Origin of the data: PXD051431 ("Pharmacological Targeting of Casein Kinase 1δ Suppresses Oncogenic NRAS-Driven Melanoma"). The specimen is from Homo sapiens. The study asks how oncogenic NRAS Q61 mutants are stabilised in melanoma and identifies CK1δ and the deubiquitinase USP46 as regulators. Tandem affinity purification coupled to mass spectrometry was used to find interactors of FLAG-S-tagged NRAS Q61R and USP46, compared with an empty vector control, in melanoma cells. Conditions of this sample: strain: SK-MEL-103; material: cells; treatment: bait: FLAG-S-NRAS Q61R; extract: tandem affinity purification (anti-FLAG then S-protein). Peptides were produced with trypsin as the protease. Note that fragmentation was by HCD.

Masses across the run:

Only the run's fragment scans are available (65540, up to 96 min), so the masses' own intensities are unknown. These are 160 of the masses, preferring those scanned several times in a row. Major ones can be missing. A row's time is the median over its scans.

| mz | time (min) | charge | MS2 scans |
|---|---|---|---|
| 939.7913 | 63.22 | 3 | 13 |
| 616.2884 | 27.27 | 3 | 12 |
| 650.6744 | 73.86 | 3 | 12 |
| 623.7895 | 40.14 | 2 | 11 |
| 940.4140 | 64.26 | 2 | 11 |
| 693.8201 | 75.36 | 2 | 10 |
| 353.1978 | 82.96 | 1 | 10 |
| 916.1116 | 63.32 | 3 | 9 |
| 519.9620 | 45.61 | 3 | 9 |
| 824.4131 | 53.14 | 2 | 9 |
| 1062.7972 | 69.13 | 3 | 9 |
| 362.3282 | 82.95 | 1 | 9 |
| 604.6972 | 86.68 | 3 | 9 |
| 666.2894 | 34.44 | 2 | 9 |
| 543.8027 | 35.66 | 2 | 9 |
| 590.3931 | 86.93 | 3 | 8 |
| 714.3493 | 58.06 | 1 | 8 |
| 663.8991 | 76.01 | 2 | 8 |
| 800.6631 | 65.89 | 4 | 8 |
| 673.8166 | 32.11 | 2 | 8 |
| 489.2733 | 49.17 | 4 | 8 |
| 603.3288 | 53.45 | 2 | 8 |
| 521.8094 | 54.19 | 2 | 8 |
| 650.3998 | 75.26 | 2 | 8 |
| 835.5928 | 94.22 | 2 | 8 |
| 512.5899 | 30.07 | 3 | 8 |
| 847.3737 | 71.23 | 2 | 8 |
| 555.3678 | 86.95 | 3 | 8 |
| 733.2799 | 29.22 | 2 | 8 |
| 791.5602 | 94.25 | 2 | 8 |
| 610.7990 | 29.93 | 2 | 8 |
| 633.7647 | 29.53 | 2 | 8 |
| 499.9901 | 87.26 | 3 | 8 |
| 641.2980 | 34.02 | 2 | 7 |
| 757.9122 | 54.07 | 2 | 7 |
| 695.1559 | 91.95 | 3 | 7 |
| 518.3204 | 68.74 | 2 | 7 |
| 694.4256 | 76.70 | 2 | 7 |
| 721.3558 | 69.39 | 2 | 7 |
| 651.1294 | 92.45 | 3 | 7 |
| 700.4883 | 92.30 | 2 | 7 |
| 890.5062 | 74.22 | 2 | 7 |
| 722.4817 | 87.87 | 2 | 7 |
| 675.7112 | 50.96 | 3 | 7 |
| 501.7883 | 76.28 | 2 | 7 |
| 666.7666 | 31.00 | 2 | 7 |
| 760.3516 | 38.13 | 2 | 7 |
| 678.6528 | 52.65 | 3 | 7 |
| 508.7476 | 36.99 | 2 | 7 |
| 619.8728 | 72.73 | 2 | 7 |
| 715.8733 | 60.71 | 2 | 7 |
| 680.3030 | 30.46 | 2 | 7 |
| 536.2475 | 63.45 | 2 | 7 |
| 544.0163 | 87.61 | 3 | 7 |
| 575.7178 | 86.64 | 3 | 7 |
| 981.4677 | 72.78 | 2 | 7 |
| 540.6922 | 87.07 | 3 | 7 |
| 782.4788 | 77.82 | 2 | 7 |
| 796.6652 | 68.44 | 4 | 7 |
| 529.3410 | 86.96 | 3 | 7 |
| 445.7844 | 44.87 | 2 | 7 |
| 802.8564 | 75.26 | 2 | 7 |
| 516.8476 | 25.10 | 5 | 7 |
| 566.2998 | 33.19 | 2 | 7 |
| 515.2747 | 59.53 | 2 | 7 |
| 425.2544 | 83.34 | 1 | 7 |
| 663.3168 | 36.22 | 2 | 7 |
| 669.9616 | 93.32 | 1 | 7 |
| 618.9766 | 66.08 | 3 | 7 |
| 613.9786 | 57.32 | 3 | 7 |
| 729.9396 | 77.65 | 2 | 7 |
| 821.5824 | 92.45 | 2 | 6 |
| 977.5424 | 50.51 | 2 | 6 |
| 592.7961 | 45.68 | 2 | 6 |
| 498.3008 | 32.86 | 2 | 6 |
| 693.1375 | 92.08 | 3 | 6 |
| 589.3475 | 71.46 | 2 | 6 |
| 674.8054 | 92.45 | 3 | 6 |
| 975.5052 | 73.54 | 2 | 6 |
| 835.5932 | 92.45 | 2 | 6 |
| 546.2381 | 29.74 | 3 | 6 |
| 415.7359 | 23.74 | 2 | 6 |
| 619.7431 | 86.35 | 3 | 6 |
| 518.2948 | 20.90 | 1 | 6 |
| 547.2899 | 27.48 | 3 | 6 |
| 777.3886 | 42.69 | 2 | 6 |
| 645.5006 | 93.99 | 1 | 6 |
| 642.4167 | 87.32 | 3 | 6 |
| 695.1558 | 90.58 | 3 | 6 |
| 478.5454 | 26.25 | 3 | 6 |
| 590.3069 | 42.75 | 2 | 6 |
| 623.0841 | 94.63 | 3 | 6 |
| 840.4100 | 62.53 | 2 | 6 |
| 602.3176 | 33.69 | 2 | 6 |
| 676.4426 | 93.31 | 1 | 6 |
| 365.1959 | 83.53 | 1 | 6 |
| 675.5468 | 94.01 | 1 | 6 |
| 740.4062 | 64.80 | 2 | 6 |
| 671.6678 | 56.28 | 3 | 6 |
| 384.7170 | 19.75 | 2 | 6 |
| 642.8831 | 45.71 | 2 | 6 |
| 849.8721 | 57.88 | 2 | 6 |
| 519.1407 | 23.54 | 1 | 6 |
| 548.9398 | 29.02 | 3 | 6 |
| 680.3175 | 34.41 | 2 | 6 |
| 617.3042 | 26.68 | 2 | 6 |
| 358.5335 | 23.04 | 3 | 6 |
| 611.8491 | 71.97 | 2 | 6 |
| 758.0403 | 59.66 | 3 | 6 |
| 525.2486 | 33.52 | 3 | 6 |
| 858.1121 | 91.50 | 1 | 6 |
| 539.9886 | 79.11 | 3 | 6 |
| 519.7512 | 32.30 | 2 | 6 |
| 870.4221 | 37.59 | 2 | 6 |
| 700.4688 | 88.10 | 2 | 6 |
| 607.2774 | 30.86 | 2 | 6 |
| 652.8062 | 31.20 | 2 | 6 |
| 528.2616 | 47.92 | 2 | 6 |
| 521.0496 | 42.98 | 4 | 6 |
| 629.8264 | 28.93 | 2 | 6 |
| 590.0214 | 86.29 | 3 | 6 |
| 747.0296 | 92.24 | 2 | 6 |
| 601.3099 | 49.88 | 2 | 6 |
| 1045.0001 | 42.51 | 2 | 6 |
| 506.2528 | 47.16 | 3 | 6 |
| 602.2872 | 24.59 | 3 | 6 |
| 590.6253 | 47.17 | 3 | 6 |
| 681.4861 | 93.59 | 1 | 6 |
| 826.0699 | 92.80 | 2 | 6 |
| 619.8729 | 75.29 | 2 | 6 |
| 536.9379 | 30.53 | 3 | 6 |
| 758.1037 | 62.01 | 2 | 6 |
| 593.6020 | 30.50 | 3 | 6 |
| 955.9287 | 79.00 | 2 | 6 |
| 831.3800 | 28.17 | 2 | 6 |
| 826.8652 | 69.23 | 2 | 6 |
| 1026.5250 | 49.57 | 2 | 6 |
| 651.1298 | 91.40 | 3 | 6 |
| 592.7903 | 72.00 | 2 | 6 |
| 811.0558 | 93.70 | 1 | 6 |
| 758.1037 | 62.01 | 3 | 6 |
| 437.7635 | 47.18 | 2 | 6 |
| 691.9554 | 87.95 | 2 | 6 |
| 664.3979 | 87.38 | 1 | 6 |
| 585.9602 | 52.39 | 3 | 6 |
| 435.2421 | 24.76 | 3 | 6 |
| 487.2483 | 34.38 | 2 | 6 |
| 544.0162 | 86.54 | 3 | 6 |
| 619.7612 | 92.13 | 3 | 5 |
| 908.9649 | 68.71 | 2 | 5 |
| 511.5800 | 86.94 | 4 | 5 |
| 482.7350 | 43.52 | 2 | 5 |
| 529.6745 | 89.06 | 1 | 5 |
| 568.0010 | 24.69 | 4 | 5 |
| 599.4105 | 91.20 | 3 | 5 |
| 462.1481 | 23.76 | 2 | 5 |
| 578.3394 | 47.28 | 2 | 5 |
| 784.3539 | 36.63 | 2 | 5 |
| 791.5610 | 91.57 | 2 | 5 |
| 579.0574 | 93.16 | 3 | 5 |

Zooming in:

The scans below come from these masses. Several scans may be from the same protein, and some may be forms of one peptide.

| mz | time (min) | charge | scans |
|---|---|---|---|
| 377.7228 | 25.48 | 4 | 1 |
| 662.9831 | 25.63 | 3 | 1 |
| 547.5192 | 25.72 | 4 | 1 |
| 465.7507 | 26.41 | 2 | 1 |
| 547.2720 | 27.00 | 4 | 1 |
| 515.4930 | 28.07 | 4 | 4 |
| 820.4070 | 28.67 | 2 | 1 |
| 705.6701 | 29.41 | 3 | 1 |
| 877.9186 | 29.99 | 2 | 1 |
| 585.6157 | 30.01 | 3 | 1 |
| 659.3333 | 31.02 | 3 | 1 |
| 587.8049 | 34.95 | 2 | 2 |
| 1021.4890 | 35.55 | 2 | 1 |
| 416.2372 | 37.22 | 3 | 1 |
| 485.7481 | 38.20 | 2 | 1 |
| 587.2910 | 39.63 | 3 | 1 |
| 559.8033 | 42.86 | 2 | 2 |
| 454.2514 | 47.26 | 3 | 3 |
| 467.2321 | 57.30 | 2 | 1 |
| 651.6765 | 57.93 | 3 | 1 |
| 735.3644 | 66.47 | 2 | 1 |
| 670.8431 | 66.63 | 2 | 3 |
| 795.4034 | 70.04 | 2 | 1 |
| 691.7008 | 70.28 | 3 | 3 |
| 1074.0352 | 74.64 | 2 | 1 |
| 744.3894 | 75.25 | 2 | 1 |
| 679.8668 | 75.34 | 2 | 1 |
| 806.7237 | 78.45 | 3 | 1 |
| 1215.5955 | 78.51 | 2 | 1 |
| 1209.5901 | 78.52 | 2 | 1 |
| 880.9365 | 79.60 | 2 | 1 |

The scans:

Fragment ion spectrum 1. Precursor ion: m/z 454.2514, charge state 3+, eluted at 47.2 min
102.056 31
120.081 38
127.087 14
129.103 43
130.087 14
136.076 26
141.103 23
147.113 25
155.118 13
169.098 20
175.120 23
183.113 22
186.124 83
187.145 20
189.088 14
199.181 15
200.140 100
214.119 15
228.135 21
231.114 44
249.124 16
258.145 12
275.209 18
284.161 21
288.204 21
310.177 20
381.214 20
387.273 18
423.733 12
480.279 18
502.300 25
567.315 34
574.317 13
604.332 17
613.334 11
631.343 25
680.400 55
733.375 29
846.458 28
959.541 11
What each peak is:
- 147.113: y1
- 275.209: y2
- 604.332: y5
- 733.375: y6
- 846.458: y7
- 423.733: y7++
- 959.541: y8
- 480.279: y8++
- 574.317: y10++
- 214.119: b2
- 129.103: y1-H2O
- 130.087: y1-NH3
- 186.124: a2
- 102.056: imm E
Best match: NVSTLLEEAEKK, firm, 99%
From: Myosin-10 (MYH10, P35580)

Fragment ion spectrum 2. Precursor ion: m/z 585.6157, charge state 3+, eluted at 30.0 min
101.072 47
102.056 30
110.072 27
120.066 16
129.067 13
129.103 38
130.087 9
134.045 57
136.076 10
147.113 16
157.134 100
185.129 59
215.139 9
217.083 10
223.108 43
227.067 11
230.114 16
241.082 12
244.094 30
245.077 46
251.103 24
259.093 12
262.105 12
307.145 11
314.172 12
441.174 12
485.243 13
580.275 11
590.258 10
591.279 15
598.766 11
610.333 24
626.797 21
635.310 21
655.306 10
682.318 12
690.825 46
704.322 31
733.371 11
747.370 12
What each peak is:
- 134.045: y1
- 262.105: y2
- 185.129: b2
- 314.172: b3
- 591.279: b10++
- 626.797: b11++
- 690.825: b12++
- 747.370: b13++
- 244.094: y2-H2O
- 245.077: y2-NH3
- 682.318: b12-NH3++
- 157.134: a2
- 241.082: internal EE-H2O
- 259.093: internal EE
- 101.072: imm Q
- 102.056: imm E
- 110.072: imm H
Best match: ALEEETKNHEAQIQD, firm, 99%
From: Myosin-10 (MYH10, P35580)

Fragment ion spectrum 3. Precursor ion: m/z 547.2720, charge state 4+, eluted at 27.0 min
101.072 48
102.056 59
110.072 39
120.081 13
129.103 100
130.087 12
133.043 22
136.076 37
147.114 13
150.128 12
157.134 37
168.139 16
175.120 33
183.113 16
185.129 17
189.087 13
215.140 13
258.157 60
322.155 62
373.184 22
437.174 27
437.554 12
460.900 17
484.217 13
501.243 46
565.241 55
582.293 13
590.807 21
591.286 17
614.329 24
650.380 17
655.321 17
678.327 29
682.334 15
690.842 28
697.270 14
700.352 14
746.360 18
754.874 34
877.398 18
What each peak is:
- 175.120: y1
- 322.155: y2
- 565.241: y4
- 678.327: y5
- 700.352: b6
- 590.807: b10++
- 655.321: b11++
- 690.842: b12++
- 460.900: b12+++
- 754.874: b13++
- 258.157: y2-CH4SO
- 373.184: y3-CH4SO
- 501.243: y4-CH4SO
- 614.329: y5-CH4SO
- 183.113: b2-NH3
- 682.334: b6-H2O
- 582.293: b10-NH3++
- 746.360: b13-NH3++
- 157.134: internal AL-CO
- 185.129: internal AL
- 101.072: imm Q
- 102.056: imm E
- 110.072: imm H
Best match: KALEEETKNHEAQIQDM[Oxidation]R, firm, 99%
From: Myosin-10 (MYH10, P35580)

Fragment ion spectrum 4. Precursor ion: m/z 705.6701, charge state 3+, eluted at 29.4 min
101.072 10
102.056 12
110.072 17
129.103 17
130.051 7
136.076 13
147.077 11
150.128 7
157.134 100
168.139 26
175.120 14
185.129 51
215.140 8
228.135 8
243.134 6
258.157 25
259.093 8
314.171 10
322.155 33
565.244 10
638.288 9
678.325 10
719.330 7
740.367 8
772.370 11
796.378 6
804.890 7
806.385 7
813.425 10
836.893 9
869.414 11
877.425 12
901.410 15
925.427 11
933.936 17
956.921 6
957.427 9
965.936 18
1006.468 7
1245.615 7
What each peak is:
- 175.120: y1
- 322.155: y2
- 565.244: y4
- 678.325: y5
- 806.385: y6
- 877.425: y7
- 1006.468: y8
- 772.370: y12++
- 836.893: y13++
- 901.410: y14++
- 965.936: y15++
- 185.129: b2
- 314.171: b3
- 719.330: b12++
- 258.157: y2-CH4SO
- 813.425: y7-CH4SO
- 740.367: y12-CH4SO++
- 804.890: y13-CH4SO++
- 869.414: y14-CH4SO++
- 933.936: y15-CH4SO++
- 956.921: y15-H2O++
- 957.427: y15-NH3++
- 157.134: a2
- 215.140: internal LE-CO
- 243.134: internal LE
- 259.093: internal EE
- 101.072: imm Q
- 102.056: imm E
- 110.072: imm H
Best match: ALEEETKNH[Carbamidomethyl]EAQIQDM[Oxidation]R, tentative, 45%; or ALEEETK[Carbamidomethyl]NHEAQIQDM[Oxidation]R, speculative, 25%
From: Myosin-10 (MYH10, P35580), if the peptide is right

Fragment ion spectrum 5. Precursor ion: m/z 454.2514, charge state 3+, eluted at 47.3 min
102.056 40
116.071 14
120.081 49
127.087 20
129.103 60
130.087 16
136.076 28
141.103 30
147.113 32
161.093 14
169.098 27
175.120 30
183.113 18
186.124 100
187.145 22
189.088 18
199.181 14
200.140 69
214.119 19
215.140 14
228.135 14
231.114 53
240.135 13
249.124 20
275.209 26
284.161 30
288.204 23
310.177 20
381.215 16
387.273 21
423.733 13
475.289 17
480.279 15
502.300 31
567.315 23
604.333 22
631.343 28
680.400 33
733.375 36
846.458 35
The same precursor as scan 1 and at about the same time. Shared peaks include that scan's b2, y1, y2, y5, y6, y7, y7++ and y8++.
What each peak is:
- 147.113: y1
- 275.209: y2
- 475.289: y4
- 604.333: y5
- 733.375: y6
- 846.458: y7
- 423.733: y7++
- 480.279: y8++
- 214.119: b2
- 129.103: y1-H2O
- 130.087: y1-NH3
- 186.124: a2
- 102.056: imm E
Best match: NVSTLLEEAEKK, firm, 99%
From: Myosin-10 (MYH10, P35580)

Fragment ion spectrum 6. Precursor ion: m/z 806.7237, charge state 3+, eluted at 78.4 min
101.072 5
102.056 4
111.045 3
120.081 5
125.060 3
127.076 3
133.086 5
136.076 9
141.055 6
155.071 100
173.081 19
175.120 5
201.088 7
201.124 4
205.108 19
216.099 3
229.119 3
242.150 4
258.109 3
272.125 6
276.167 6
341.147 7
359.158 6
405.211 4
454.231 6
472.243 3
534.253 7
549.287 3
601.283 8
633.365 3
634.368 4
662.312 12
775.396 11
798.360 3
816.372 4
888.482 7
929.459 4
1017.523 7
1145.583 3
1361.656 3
What each peak is: -
Best match: no reliable match

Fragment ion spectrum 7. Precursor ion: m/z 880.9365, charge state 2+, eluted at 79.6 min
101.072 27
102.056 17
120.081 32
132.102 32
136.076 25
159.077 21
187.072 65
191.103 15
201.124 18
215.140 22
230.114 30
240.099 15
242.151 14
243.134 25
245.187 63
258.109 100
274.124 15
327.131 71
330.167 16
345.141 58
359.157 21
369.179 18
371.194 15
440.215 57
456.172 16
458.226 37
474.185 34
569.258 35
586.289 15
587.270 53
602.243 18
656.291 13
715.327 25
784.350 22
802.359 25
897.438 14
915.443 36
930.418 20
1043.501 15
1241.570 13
What each peak is:
- 132.102: y1
- 245.187: y2
- 187.072: b2
- 258.109: b3
- 345.141: b4
- 458.226: b5
- 587.270: b6
- 802.359: b8
- 915.443: b9
- 1043.501: b10
- 240.099: b3-H2O
- 327.131: b4-H2O
- 440.215: b5-H2O
- 569.258: b6-H2O
- 656.291: b7-H2O
- 784.350: b8-H2O
- 897.438: b9-H2O
- 1241.570: b12-H2O
- 159.077: a2
- 230.114: a3
- 201.124: internal SL
- 215.140: internal LE-CO
- 242.151: internal QL
- 243.134: internal LE
- 330.167: internal SLE
- 359.157: internal TQE
- 371.194: internal QEL
- 474.185: internal DTQE
- 101.072: imm Q
- 102.056: imm E
Best match: DAASLESQLQDTQELL, firm, 99%
From: Myosin-10 (MYH10, P35580)

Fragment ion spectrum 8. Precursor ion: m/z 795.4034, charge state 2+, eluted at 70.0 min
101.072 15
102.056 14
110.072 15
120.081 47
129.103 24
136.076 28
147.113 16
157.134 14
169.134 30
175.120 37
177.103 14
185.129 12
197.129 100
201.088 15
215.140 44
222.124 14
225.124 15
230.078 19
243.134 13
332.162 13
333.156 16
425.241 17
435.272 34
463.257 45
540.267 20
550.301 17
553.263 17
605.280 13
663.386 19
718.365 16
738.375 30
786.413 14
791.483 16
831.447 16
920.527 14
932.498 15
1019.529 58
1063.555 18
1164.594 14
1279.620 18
What each peak is:
- 147.113: y1
- 605.280: y5
- 718.365: y6
- 831.447: y7
- 932.498: y8
- 1019.529: y9
- 243.134: b2
- 129.103: y1-H2O
- 225.124: b2-H2O
- 553.263: b5-H2O
- 102.056: a1
- 215.140: a2
Best match: ELDNVSTLLEEAEK, firm, 99%
From: Myosin-10 (MYH10, P35580)

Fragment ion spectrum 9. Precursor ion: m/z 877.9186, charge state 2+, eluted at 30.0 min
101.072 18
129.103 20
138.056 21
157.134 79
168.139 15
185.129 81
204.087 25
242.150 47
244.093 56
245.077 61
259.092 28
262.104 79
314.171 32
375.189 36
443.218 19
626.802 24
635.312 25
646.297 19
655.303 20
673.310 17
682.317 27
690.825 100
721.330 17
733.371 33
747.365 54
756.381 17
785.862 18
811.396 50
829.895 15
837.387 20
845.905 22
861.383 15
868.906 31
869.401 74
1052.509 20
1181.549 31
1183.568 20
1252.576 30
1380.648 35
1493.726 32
The same neutral mass as scan 2, at another charge and at about the same time. Recurring here: scan 2's b2, b3, b11++, b12++, b13++ and y2.
What each peak is:
- 262.104: y2
- 375.189: y3
- 1183.568: y10
- 721.330: y12++
- 785.862: y13++
- 185.129: b2
- 314.171: b3
- 443.218: b4
- 673.310: b6
- 1052.509: b9
- 1181.549: b10
- 1252.576: b11
- 626.802: b11++
- 1380.648: b12
- 690.825: b12++
- 1493.726: b13
- 747.365: b13++
- 811.396: b14++
- 244.093: y2-H2O
- 245.077: y2-NH3
- 655.303: b6-H2O
- 682.317: b12-NH3++
- 157.134: a2
- 868.906: prec-H2O++
- 869.401: prec-NH3++
- 242.150: internal QI
- 259.092: internal EE
- 101.072: imm Q
Best match: ALEEETKNHEAQIQD, firm, 99%
From: Myosin-10 (MYH10, P35580)

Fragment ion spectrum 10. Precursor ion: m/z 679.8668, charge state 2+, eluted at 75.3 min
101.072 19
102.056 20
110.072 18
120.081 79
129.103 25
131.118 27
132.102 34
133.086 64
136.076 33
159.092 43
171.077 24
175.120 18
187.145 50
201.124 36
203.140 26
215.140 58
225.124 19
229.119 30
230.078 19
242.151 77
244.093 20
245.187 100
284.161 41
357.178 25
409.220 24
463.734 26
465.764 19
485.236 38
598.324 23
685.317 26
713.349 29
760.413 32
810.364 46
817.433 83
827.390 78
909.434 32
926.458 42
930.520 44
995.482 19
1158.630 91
What each peak is:
- 132.102: y1
- 245.187: y2
- 242.151: b2
- 485.236: b4
- 598.324: b5
- 713.349: b6
- 827.390: b7
- 926.458: b8
- 225.124: b2-NH3
- 810.364: b7-NH3
- 909.434: b8-NH3
- 995.482: b9-H2O
- 357.178: internal NEL
- 101.072: imm Q
- 102.056: imm E
Best match: LQNELDNVSTLL, firm, 99%
From: Myosin-10 (MYH10, P35580)

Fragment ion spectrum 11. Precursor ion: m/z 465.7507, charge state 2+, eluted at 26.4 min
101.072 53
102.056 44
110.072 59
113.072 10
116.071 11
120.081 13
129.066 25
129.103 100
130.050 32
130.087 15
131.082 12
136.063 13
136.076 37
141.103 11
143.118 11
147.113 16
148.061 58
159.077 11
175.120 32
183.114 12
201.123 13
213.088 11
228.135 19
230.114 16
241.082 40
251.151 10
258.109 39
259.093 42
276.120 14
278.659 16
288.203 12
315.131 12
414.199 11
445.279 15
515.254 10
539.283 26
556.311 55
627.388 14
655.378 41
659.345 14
What each peak is:
- 148.061: y1
- 276.120: y2
- 556.311: b5
- 278.659: b5++
- 655.378: b6
- 130.050: y1-H2O
- 258.109: y2-H2O
- 259.093: y2-NH3
- 539.283: b5-NH3
- 627.388: a6
- 315.131: internal DAQ
- 414.199: internal DAQV
- 101.072: imm Q
- 102.056: imm E
Best match: KLDAQVQE, fair, 65%
From: Myosin-10 (MYH10, P35580), if the peptide is right

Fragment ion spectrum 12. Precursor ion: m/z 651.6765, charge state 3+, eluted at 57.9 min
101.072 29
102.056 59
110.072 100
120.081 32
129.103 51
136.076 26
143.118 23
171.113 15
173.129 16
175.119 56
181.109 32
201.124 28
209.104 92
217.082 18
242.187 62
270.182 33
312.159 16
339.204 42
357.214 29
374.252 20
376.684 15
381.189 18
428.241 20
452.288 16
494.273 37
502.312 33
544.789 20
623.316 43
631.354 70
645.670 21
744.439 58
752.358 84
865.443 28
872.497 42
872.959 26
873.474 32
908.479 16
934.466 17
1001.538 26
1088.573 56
What each peak is:
- 175.119: y1
- 374.252: y3
- 502.312: y4
- 631.354: y5
- 744.439: y6
- 872.497: y7
- 1001.538: y8
- 1088.573: y9
- 544.789: y9++
- 872.959: y15++
- 908.479: y16++
- 209.104: b2
- 381.189: b4
- 494.273: b5
- 623.316: b6
- 312.159: b6++
- 752.358: b7
- 376.684: b7++
- 865.443: b8
- 428.241: y7-NH3++
- 934.466: b9-H2O
- 181.109: a2
- 645.670: prec-H2O+++
- 173.129: internal LS-CO
- 201.124: internal LS
- 217.082: internal SE
- 357.214: internal ATAL
- 101.072: imm Q
- 102.056: imm E
- 110.072: imm H
Best match: HATALEELSEQLEQAKR, firm, 99%
From: Myosin-10 (MYH10, P35580)

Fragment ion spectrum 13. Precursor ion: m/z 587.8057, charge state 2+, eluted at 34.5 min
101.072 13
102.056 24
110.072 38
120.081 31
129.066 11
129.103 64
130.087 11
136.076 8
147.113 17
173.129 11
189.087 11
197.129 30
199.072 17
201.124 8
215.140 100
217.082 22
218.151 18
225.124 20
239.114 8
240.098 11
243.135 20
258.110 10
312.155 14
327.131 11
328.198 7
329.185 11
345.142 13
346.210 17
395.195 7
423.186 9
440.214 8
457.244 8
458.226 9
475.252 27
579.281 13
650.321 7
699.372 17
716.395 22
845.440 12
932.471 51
What each peak is:
- 147.113: y1
- 218.151: y2
- 346.210: y3
- 475.252: y4
- 716.395: y6
- 845.440: y7
- 932.471: y8
- 243.135: b2
- 129.103: y1-H2O
- 130.087: y1-NH3
- 201.124: y2-NH3
- 328.198: y3-H2O
- 329.185: y3-NH3
- 457.244: y4-H2O
- 458.226: y4-NH3
- 699.372: y6-NH3
- 225.124: b2-H2O
- 312.155: b3-H2O
- 102.056: a1
- 215.140: a2
- 189.087: internal SE-CO
- 199.072: internal SE-H2O
- 217.082: internal SE
- 240.098: internal EQ-H2O
- 258.110: internal EQ
- 327.131: internal SEQ-H2O
- 345.142: internal SEQ
- 101.072: imm Q
Best match: ELSEQLEQAK, firm, 99%
From: Myosin-10 (MYH10, P35580)

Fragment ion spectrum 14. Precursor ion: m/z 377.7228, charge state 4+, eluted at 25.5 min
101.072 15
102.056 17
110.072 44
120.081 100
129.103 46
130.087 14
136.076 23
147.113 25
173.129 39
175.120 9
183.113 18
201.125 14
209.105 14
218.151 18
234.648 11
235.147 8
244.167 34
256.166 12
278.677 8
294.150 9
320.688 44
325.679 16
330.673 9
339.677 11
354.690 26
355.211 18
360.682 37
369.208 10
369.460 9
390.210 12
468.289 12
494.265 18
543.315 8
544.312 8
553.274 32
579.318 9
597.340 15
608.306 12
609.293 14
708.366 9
What each peak is:
- 147.113: y1
- 218.151: y2
- 355.211: y3
- 468.289: y4
- 234.648: y4++
- 597.340: y5
- 129.103: b2++
- 278.677: b5++
- 130.087: y1-NH3
- 201.125: y2-NH3
- 579.318: y5-H2O
- 708.366: y6-NH3
- 354.690: y6-NH3++
- 101.072: imm Q
- 102.056: imm E
- 110.072: imm H
Best match: KKLDAQVQELHAK, firm, 99%
From: Myosin-10 (MYH10, P35580)

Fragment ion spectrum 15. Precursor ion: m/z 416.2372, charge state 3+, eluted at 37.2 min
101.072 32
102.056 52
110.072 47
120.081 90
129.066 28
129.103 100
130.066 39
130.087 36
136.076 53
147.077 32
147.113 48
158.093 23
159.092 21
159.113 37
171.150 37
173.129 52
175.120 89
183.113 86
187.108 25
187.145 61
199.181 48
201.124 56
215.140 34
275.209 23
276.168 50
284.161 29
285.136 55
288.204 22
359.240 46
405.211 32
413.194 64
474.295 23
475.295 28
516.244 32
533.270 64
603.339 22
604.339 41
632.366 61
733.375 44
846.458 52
Against scan 1, the neutral mass is about 114.04 Da lighter. Recurring here: scan 1's y1, y2, y6 and y7.
What each peak is:
- 147.113: y1
- 275.209: y2
- 733.375: y6
- 846.458: y7
- 187.108: b2
- 129.103: y1-H2O
- 130.087: y1-NH3
- 159.113: a2
- 102.056: imm E
Best match: VSTLLEEAEKK, firm, 99%
From: Myosin-10 (MYH10, P35580)

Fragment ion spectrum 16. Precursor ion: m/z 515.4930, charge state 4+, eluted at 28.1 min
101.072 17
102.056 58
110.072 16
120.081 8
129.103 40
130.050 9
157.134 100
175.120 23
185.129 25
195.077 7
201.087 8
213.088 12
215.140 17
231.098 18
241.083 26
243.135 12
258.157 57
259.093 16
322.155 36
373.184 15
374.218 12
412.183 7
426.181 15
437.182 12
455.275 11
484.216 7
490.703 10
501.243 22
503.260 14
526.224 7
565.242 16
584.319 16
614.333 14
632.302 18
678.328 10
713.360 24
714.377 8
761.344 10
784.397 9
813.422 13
Compared with scan 3, the neutral mass is about 127.12 Da lighter. Shared peaks include that scan's y1, y2, y4 and y5.
What each peak is:
- 175.120: y1
- 322.155: y2
- 437.182: y3
- 565.242: y4
- 678.328: y5
- 185.129: b2
- 258.157: y2-CH4SO
- 373.184: y3-CH4SO
- 501.243: y4-CH4SO
- 813.422: y7-CH4SO
- 157.134: a2
- 101.072: imm Q
- 102.056: imm E
- 110.072: imm H
Best match: ALEEETKN[Deamidated]HEAQIQDM[Oxidation]R, fair, 70%; or ALEEETKNHEAQ[Deamidated]IQDM[Oxidation]R, speculative, 5%
From: Myosin-10 (MYH10, P35580), if the peptide is right

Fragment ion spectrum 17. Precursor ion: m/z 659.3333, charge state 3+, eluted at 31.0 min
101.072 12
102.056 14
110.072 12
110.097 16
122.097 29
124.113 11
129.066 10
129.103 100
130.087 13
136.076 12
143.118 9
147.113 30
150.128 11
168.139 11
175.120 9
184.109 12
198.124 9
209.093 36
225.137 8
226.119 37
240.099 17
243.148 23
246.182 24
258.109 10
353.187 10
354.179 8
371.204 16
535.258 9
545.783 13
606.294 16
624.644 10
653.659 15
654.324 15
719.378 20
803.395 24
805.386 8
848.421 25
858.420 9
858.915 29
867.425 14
What each peak is:
- 147.113: y1
- 246.182: y2
- 535.258: y4
- 606.294: y5
- 719.378: y6
- 848.421: y7
- 545.783: y9++
- 803.395: y14++
- 867.425: y15++
- 243.148: b2
- 371.204: b3
- 129.103: y1-H2O
- 130.087: y1-NH3
- 858.420: y15-H2O++
- 858.915: y15-NH3++
- 225.137: b2-H2O
- 226.119: b2-NH3
- 354.179: b3-NH3
- 653.659: prec-NH3+++
- 101.072: imm Q
- 102.056: imm E
Best match: NKQGLETDNKELAC[Carbamidomethyl]EVK, firm, 99%
From: Myosin-10 (MYH10, P35580)

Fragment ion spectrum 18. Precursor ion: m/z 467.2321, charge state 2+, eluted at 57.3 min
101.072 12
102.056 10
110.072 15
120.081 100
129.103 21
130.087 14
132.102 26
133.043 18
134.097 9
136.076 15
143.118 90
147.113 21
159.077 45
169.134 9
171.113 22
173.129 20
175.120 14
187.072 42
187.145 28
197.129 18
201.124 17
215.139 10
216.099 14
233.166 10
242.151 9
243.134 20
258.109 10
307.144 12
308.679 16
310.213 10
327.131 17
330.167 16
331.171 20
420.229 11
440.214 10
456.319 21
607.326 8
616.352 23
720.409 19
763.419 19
Relative to scan 7, this peptide measures about 827.41 Da lighter. The peaks in common include scan 7's b2, b3 and y1.
What each peak is:
- 132.102: y1
- 187.072: b2
- 258.109: b3
- 242.151: y2-H2O
- 243.134: y2-NH3
- 330.167: y3-NH3
- 327.131: b4-H2O
- 440.214: b5-H2O
- 159.077: a2
- 101.072: imm Q
- 102.056: imm E
Best match: DAASLESQL, tentative, 55%
From: Myosin-10 (MYH10, P35580), if the peptide is right

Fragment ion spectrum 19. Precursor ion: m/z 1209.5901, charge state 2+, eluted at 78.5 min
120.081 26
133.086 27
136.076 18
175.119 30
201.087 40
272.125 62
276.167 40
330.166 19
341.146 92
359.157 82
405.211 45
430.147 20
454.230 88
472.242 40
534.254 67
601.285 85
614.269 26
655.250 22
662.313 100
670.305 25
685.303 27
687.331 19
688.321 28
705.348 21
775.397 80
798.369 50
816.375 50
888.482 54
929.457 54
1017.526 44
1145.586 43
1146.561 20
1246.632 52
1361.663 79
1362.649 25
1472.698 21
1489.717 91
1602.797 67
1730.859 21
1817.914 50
What each peak is: -
Best match: not identified

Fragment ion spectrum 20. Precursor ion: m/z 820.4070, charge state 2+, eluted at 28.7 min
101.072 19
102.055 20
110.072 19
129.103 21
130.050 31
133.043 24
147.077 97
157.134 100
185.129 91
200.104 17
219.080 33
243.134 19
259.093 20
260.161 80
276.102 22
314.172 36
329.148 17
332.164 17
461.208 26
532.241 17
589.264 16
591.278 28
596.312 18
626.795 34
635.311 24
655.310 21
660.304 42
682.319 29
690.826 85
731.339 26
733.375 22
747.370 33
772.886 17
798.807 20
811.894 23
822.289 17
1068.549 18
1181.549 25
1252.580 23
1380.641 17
Against scan 9, this peptide measures about 115.02 Da lighter. The peaks in common include scan 9's b2, b3, b10, b11, b11++, b12, b12++ and b13++. Shifted by that mass: scan 9's y2 to 147.077 (y1 here), y3 to 260.161 (y2 here), y10 to 1068.549 (y9 here).
What each peak is:
- 147.077: y1
- 260.161: y2
- 1068.549: y9
- 185.129: b2
- 314.172: b3
- 1181.549: b10
- 591.278: b10++
- 1252.580: b11
- 626.795: b11++
- 1380.641: b12
- 690.826: b12++
- 747.370: b13++
- 130.050: y1-NH3
- 243.134: y2-NH3
- 655.310: y11-NH3++
- 682.319: b12-NH3++
- 157.134: a2
- 811.894: prec-NH3++
- 200.104: internal AQ
- 259.093: internal EE
- 329.148: internal EAQ
- 101.072: imm Q
- 102.055: imm E
- 110.072: imm H
Best match: ALEEETKNHEAQIQ, firm, 99%
From: Myosin-10 (MYH10, P35580)

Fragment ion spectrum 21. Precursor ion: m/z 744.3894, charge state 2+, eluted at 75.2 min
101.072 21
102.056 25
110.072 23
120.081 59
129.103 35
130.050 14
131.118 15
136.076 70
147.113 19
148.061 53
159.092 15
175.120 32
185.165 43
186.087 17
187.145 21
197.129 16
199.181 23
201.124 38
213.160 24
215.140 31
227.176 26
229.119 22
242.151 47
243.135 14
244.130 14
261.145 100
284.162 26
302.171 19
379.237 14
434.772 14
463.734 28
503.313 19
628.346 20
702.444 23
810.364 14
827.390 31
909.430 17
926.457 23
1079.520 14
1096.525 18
Compared with scan 10, this peptide measures about 129.05 Da heavier. Shared peaks include that scan's b2, b7 and b8. Shifted by that mass: scan 10's y1 to 261.145 (y2 here).
What each peak is:
- 148.061: y1
- 261.145: y2
- 242.151: b2
- 827.390: b7
- 926.457: b8
- 130.050: y1-H2O
- 243.135: y2-H2O
- 810.364: b7-NH3
- 909.430: b8-NH3
- 1096.525: b10-H2O
- 284.162: internal STL-H2O
- 302.171: internal STL
- 101.072: imm Q
- 102.056: imm E
Best match: LQNELDNVSTLLE, good, 90%
From: Myosin-10 (MYH10, P35580)

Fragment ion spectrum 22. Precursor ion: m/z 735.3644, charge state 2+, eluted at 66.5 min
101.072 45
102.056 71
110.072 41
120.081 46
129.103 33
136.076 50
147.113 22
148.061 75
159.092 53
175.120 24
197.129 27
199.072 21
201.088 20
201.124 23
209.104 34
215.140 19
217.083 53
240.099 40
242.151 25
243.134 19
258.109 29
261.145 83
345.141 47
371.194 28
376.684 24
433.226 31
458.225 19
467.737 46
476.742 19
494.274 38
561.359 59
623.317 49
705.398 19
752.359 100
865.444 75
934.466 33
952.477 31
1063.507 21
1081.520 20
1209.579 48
Relative to scan 12, the neutral mass is about 483.29 Da lighter. Recurring here: scan 12's b2, b5, b6, b7, b7++ and b8. Moved by the same mass: scan 12's y5 to 148.061 (y1 here), y6 to 261.145 (y2 here).
What each peak is:
- 148.061: y1
- 261.145: y2
- 209.104: b2
- 494.274: b5
- 623.317: b6
- 752.359: b7
- 376.684: b7++
- 865.444: b8
- 433.226: b8++
- 952.477: b9
- 476.742: b9++
- 1081.520: b10
- 1209.579: b11
- 243.134: y2-H2O
- 371.194: y3-H2O
- 934.466: b9-H2O
- 467.737: b9-H2O++
- 1063.507: b10-H2O
- 199.072: internal SE-H2O
- 201.124: internal LS
- 217.083: internal SE
- 240.099: internal EQ-H2O
- 242.151: internal QL
- 258.109: internal EQ
- 345.141: internal SEQ
- 458.225: internal LSEQ
- 101.072: imm Q
- 102.056: imm E
- 110.072: imm H
Best match: HATALEELSEQLE, firm, 99%
From: Myosin-10 (MYH10, P35580)

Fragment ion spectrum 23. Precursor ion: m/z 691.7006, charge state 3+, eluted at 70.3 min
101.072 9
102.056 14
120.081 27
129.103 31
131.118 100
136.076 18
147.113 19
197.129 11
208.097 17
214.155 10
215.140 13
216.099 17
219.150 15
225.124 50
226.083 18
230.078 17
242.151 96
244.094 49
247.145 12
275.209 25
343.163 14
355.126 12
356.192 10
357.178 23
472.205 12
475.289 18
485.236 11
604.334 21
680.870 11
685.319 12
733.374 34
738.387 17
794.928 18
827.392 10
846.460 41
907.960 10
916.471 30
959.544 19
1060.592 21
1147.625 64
Relative to scan 21, the neutral mass is about 585.32 Da heavier. The peaks in common include that scan's b2 and b7. Moved by the same mass: that scan's y1 to 733.374 (y6 here), y2 to 846.460 (y7 here).
What each peak is:
- 147.113: y1
- 275.209: y2
- 475.289: y4
- 604.334: y5
- 733.374: y6
- 846.460: y7
- 959.544: y8
- 1060.592: y9
- 1147.625: y10
- 680.870: y12++
- 738.387: y13++
- 794.928: y14++
- 916.471: y16++
- 242.151: b2
- 356.192: b3
- 485.236: b4
- 827.392: b7
- 129.103: y1-H2O
- 907.960: y16-NH3++
- 225.124: b2-NH3
- 214.155: a2
- 197.129: internal TL-H2O
- 215.140: internal TL
- 216.099: internal NE-CO
- 226.083: internal NE-H2O
- 230.078: internal DN
- 244.094: internal NE
- 343.163: internal LDN
- 357.178: internal NEL
- 472.205: internal NELD
- 101.072: imm Q
- 102.056: imm E
Best match: LQNELDNVSTLLEEAEKK, firm, 99%
From: Myosin-10 (MYH10, P35580)

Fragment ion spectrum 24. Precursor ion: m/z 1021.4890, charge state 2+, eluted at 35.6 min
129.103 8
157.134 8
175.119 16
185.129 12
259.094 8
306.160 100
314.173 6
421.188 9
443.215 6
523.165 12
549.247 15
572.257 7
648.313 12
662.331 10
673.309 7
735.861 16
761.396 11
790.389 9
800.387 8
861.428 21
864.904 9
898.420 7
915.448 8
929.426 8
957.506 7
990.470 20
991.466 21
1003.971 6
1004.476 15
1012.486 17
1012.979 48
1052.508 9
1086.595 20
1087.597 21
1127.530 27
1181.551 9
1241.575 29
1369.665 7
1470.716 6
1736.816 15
Compared with scan 2, the neutral mass is about 287.14 Da heavier. Shared peaks include scan 2's b2 and b3. Shifted by that mass: scan 2's y1 to 421.188 (y3 here), y2 to 549.247 (y4 here).
What each peak is:
- 175.119: y1
- 306.160: y2
- 421.188: y3
- 549.247: y4
- 662.331: y5
- 790.389: y6
- 861.428: y7
- 990.470: y8
- 1127.530: y9
- 1241.575: y10
- 1369.665: y11
- 1470.716: y12
- 735.861: y12++
- 800.387: y13++
- 864.904: y14++
- 929.426: y15++
- 185.129: b2
- 314.173: b3
- 443.215: b4
- 572.257: b5
- 673.309: b6
- 915.448: b8
- 1052.508: b9
- 1181.551: b10
- 1736.816: b15
- 898.420: b8-NH3
- 157.134: a2
- 1012.486: prec-H2O++
- 1012.979: prec-NH3++
- 259.094: internal EE
- 991.466: y8 M+1
Best match: ALEEETKNHEAQIQDMR, firm, 99%
From: Myosin-10 (MYH10, P35580)

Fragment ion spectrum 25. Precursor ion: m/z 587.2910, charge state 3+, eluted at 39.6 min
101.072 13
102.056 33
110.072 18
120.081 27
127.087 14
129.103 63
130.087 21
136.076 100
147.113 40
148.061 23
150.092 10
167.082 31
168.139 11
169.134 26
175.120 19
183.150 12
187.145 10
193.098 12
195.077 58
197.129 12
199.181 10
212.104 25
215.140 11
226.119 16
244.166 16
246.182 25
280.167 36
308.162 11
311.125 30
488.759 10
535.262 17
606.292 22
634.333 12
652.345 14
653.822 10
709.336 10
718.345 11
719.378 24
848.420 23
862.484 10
Against scan 17, this peptide measures about 216.13 Da lighter. Shared peaks include scan 17's y1, y2, y4, y5, y6 and y7.
What each peak is:
- 147.113: y1
- 246.182: y2
- 535.262: y4
- 606.292: y5
- 719.378: y6
- 848.420: y7
- 488.759: y8++
- 653.822: y11++
- 718.345: y12++
- 212.104: b2
- 129.103: y1-H2O
- 130.087: y1-NH3
- 709.336: y12-H2O++
- 195.077: b2-NH3
- 308.162: b3-NH3
- 127.087: a1
- 101.072: imm Q
- 102.056: imm E
Best match: [Delta:H(2)C(2)]-QGLETDNKELAC[Carbamidomethyl]EVK, fair, 75%
From: Myosin-10 (MYH10, P35580), if the peptide is right

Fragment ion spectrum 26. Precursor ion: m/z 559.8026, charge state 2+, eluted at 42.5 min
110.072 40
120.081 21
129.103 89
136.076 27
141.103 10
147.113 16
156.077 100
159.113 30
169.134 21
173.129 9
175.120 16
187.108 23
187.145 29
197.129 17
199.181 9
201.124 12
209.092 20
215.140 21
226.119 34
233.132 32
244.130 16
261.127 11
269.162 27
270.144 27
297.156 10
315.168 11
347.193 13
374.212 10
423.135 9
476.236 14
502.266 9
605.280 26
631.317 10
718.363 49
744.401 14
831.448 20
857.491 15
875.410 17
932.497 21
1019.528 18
Compared with scan 15, this peptide measures about 128.10 Da lighter. Recurring here: that scan's b2 and y1. Shifted by that mass: that scan's y6 to 605.280 (y5 here), y7 to 718.363 (y6 here).
What each peak is:
- 147.113: y1
- 347.193: y3
- 476.236: y4
- 605.280: y5
- 718.363: y6
- 831.448: y7
- 932.497: y8
- 1019.528: y9
- 187.108: b2
- 129.103: y1-H2O
- 270.144: b3-H2O
- 159.113: a2
Best match: VSTLLEEAEK, firm, 99%
From: Myosin-10 (MYH10, P35580)

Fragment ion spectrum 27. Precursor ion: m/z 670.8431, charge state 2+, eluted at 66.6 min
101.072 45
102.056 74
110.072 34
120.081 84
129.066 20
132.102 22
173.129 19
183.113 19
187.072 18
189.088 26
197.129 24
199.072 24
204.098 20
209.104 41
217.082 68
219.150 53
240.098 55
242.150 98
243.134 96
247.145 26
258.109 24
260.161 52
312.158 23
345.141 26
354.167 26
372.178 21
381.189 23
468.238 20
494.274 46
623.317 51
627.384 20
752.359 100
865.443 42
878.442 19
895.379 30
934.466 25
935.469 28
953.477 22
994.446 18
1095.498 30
Compared with scan 22, the neutral mass is about 129.04 Da lighter. Recurring here: that scan's b2, b5, b6, b7 and b8. Moved by the same mass, divided by the ion's charge: that scan's b7++ to 312.158 (b6++ here), y2 to 132.102 (y1 here).
What each peak is:
- 132.102: y1
- 260.161: y2
- 209.104: b2
- 381.189: b4
- 494.274: b5
- 623.317: b6
- 312.158: b6++
- 752.359: b7
- 865.443: b8
- 242.150: y2-H2O
- 243.134: y2-NH3
- 372.178: y3-NH3
- 934.466: b9-H2O
- 345.141: internal SEQ
- 101.072: imm Q
- 102.056: imm E
- 110.072: imm H
- 935.469: b9-H2O M+1
Best match: HATALEELSEQL, firm, 99%
From: Myosin-10 (MYH10, P35580)

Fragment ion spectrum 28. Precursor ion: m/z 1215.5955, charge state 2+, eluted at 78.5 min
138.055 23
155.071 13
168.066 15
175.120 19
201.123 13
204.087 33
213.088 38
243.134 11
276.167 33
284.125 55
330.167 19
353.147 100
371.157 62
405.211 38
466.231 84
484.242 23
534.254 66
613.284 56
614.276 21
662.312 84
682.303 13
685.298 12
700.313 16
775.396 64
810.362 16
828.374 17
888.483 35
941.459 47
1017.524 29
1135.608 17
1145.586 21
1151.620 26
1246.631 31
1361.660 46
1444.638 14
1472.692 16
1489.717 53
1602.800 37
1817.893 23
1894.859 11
What each peak is:
- 175.120: y1
- 276.167: y2
- 405.211: y3
- 534.254: y4
- 662.312: y5
- 775.396: y6
- 888.483: y7
- 1017.524: y8
- 1145.586: y9
- 1246.631: y10
- 1361.660: y11
- 1489.717: y12
- 1602.800: y13
- 1817.893: y15
- 213.088: b2
- 284.125: b3
- 371.157: b4
- 484.242: b5
- 613.284: b6
- 700.313: b7
- 828.374: b8
- 941.459: b9
- 1472.692: y12-NH3
- 353.147: b4-H2O
- 466.231: b5-H2O
- 682.303: b7-H2O
- 810.362: b8-H2O
- 201.123: internal SL
- 243.134: internal LE
- 330.167: internal SLE
Best match: [Delta:H(2)C(2)]-DAASLESQLQDTQELLQEETR, good, 90%
From: Myosin-10 (MYH10, P35580)

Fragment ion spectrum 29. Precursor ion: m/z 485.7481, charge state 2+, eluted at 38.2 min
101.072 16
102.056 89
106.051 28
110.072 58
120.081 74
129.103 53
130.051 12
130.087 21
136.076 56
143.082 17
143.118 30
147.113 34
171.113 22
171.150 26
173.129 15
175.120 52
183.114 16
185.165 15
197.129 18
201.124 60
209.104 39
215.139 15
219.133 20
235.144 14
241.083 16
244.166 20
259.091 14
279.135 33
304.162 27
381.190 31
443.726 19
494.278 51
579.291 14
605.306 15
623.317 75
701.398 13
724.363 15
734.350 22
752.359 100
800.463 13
Compared with scan 27, this peptide measures about 370.19 Da lighter. Shared peaks include that scan's b2, b4, b5, b6 and b7.
What each peak is:
- 106.051: y1
- 219.133: y2
- 209.104: b2
- 381.190: b4
- 494.278: b5
- 623.317: b6
- 752.359: b7
- 201.124: y2-H2O
- 605.306: b6-H2O
- 734.350: b7-H2O
- 724.363: a7
- 102.056: imm E
- 110.072: imm H
Best match: HATALEELS, firm, 99%
From: Myosin-10 (MYH10, P35580)

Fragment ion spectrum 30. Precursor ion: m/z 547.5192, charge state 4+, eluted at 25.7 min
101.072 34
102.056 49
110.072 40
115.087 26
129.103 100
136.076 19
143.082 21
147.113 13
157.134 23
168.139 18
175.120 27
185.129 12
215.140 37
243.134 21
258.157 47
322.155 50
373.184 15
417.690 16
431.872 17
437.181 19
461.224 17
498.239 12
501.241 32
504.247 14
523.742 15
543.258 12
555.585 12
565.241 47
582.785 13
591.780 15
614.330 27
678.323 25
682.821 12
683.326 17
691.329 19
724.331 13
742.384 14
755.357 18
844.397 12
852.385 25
Relative to scan 3, this peptide measures about 0.99 Da heavier. Shared peaks include that scan's y1, y2, y4 and y5. Shifted by that mass, divided by the ion's charge: scan 3's b12++ to 691.329, b12+++ to 461.224, b13++ to 755.357.
What each peak is:
- 175.120: y1
- 322.155: y2
- 437.181: y3
- 565.241: y4
- 678.323: y5
- 691.329: b12++
- 461.224: b12+++
- 755.357: b13++
- 258.157: y2-CH4SO
- 373.184: y3-CH4SO
- 501.241: y4-CH4SO
- 742.384: y6-CH4SO
- 683.326: b6-NH3
- 582.785: b10-NH3++
- 682.821: b12-NH3++
- 543.258: prec-NH3++++
- 101.072: imm Q
- 102.056: imm E
- 110.072: imm H
Best match: KALEEETKN[Deamidated]HEAQIQDM[Oxidation]R, fair, 70%
From: Myosin-10 (MYH10, P35580), if the peptide is right

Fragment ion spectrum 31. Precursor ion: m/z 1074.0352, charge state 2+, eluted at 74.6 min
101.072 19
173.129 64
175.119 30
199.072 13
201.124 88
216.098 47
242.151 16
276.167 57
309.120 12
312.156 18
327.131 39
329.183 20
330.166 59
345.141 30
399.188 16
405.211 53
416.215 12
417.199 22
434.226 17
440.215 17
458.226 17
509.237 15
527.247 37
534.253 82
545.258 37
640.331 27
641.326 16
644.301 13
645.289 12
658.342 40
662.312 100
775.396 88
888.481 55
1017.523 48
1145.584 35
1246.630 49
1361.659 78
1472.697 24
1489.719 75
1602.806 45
Against scan 28, this peptide measures about 283.12 Da lighter. Shared peaks include scan 28's y6, y7, y8, y9, y10, y11, y12 and y13. Shifted by that mass: that scan's b5 to 201.124 (b2 here), b6 to 330.166 (b3 here), b7 to 417.199 (b4 here), b8 to 545.258 (b5 here), b9 to 658.342 (b6 here).
What each peak is:
- 175.119: y1
- 276.167: y2
- 405.211: y3
- 534.253: y4
- 662.312: y5
- 775.396: y6
- 888.481: y7
- 1017.523: y8
- 1145.584: y9
- 1246.630: y10
- 1361.659: y11
- 1489.719: y12
- 1602.806: y13
- 201.124: b2
- 330.166: b3
- 417.199: b4
- 545.258: b5
- 658.342: b6
- 644.301: y5-H2O
- 645.289: y5-NH3
- 1472.697: y12-NH3
- 312.156: b3-H2O
- 399.188: b4-H2O
- 527.247: b5-H2O
- 640.331: b6-H2O
- 173.129: a2
- 216.098: internal SQ
- 242.151: internal QL
- 327.131: internal ESQ-H2O
- 329.183: internal SQL
- 345.141: internal ESQ
- 458.226: internal LESQ
- 101.072: imm Q
Best match: SLESQLQDTQELLQEETR, firm, 99%
From: Myosin-10 (MYH10, P35580)

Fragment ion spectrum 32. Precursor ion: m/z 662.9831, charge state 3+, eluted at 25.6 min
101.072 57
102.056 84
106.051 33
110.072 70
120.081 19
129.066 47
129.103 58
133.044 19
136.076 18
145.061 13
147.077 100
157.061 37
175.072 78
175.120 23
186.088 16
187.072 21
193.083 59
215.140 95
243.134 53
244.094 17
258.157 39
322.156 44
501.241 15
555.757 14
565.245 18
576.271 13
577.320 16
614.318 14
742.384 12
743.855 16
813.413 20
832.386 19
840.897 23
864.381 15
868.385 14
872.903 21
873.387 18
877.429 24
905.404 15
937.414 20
Relative to scan 3, this peptide measures about 199.13 Da lighter. Recurring here: that scan's y1, y2 and y4. Moved by the same mass, divided by the ion's charge: that scan's b11++ to 555.757 (b9++ here).
What each peak is:
- 175.120: y1
- 322.156: y2
- 565.245: y4
- 877.429: y7
- 743.855: y12++
- 872.903: y14++
- 937.414: y15++
- 243.134: b2
- 555.757: b9++
- 258.157: y2-CH4SO
- 501.241: y4-CH4SO
- 742.384: y6-CH4SO
- 864.381: y14-NH3++
- 215.140: a2
- 101.072: imm Q
- 102.056: imm E
- 110.072: imm H
Best match: LEEETKNHEAQIQDM[Oxidation]R, good, 85%
From: Myosin-10 (MYH10, P35580)

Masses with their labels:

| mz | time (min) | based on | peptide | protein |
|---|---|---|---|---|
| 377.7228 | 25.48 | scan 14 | KKLDAQVQELHAK | MYH10 |
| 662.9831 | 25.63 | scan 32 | LEEETKNHEAQIQDM[Oxidation]R | MYH10 |
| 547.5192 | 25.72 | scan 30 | KALEEETKN[Deamidated]HEAQIQDM[Oxidation]R (uncertain) | MYH10, if the peptide is right |
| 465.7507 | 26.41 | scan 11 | KLDAQVQE (uncertain) | MYH10, if the peptide is right |
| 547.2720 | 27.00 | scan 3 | KALEEETKNHEAQIQDM[Oxidation]R | MYH10 |
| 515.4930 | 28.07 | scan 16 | ALEEETKN[Deamidated]HEAQIQDM[Oxidation]R (uncertain) | MYH10, if the peptide is right |
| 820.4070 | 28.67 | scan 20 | ALEEETKNHEAQIQ | MYH10 |
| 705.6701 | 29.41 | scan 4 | ALEEETKNH[Carbamidomethyl]EAQIQDM[Oxidation]R (only a guess) | MYH10, if the peptide is right |
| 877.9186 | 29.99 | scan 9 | ALEEETKNHEAQIQD | MYH10 |
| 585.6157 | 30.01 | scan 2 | ALEEETKNHEAQIQD | MYH10 |
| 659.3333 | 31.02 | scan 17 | NKQGLETDNKELAC[Carbamidomethyl]EVK | MYH10 |
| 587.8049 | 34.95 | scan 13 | ELSEQLEQAK | MYH10 |
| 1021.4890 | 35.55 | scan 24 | ALEEETKNHEAQIQDMR | MYH10 |
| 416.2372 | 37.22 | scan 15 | VSTLLEEAEKK | MYH10 |
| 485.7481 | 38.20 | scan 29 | HATALEELS | MYH10 |
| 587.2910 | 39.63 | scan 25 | [Delta:H(2)C(2)]-QGLETDNKELAC[Carbamidomethyl]EVK (uncertain) | MYH10, if the peptide is right |
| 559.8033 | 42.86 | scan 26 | VSTLLEEAEK | MYH10 |
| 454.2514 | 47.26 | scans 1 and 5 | NVSTLLEEAEKK | MYH10 |
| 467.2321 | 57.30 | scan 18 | DAASLESQL (uncertain) | MYH10, if the peptide is right |
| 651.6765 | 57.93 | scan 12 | HATALEELSEQLEQAKR | MYH10 |
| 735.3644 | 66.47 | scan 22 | HATALEELSEQLE | MYH10 |
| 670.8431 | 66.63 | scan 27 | HATALEELSEQL | MYH10 |
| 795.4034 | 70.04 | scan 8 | ELDNVSTLLEEAEK | MYH10 |
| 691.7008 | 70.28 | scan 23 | LQNELDNVSTLLEEAEKK | MYH10 |
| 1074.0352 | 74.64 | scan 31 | SLESQLQDTQELLQEETR | MYH10 |
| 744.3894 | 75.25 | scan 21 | LQNELDNVSTLLE | MYH10 |
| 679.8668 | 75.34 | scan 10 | LQNELDNVSTLL | MYH10 |
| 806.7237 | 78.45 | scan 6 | unlabelled | - |
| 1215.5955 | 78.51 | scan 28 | [Delta:H(2)C(2)]-DAASLESQLQDTQELLQEETR | MYH10 |
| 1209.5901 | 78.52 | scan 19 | unlabelled | - |
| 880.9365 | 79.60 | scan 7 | DAASLESQLQDTQELL | MYH10 |

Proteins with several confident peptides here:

- Scans 1, 2, 3, 5, 7, 8, 9, 10, 12, 13, 14, 15, 17, 20, 21, 22, 23, 24, 26, 27, 28, 29, 31 and 32: 22 peptides of Myosin-10 (MYH10, P35580). These scans cover residues 1181-1198, 1201-1217, 1225-1241, 1255-1267, 1285-1302 and 1309-1329 of its 1976 residues. Scans 4, 11, 16, 18, 25 and 30 may belong here too.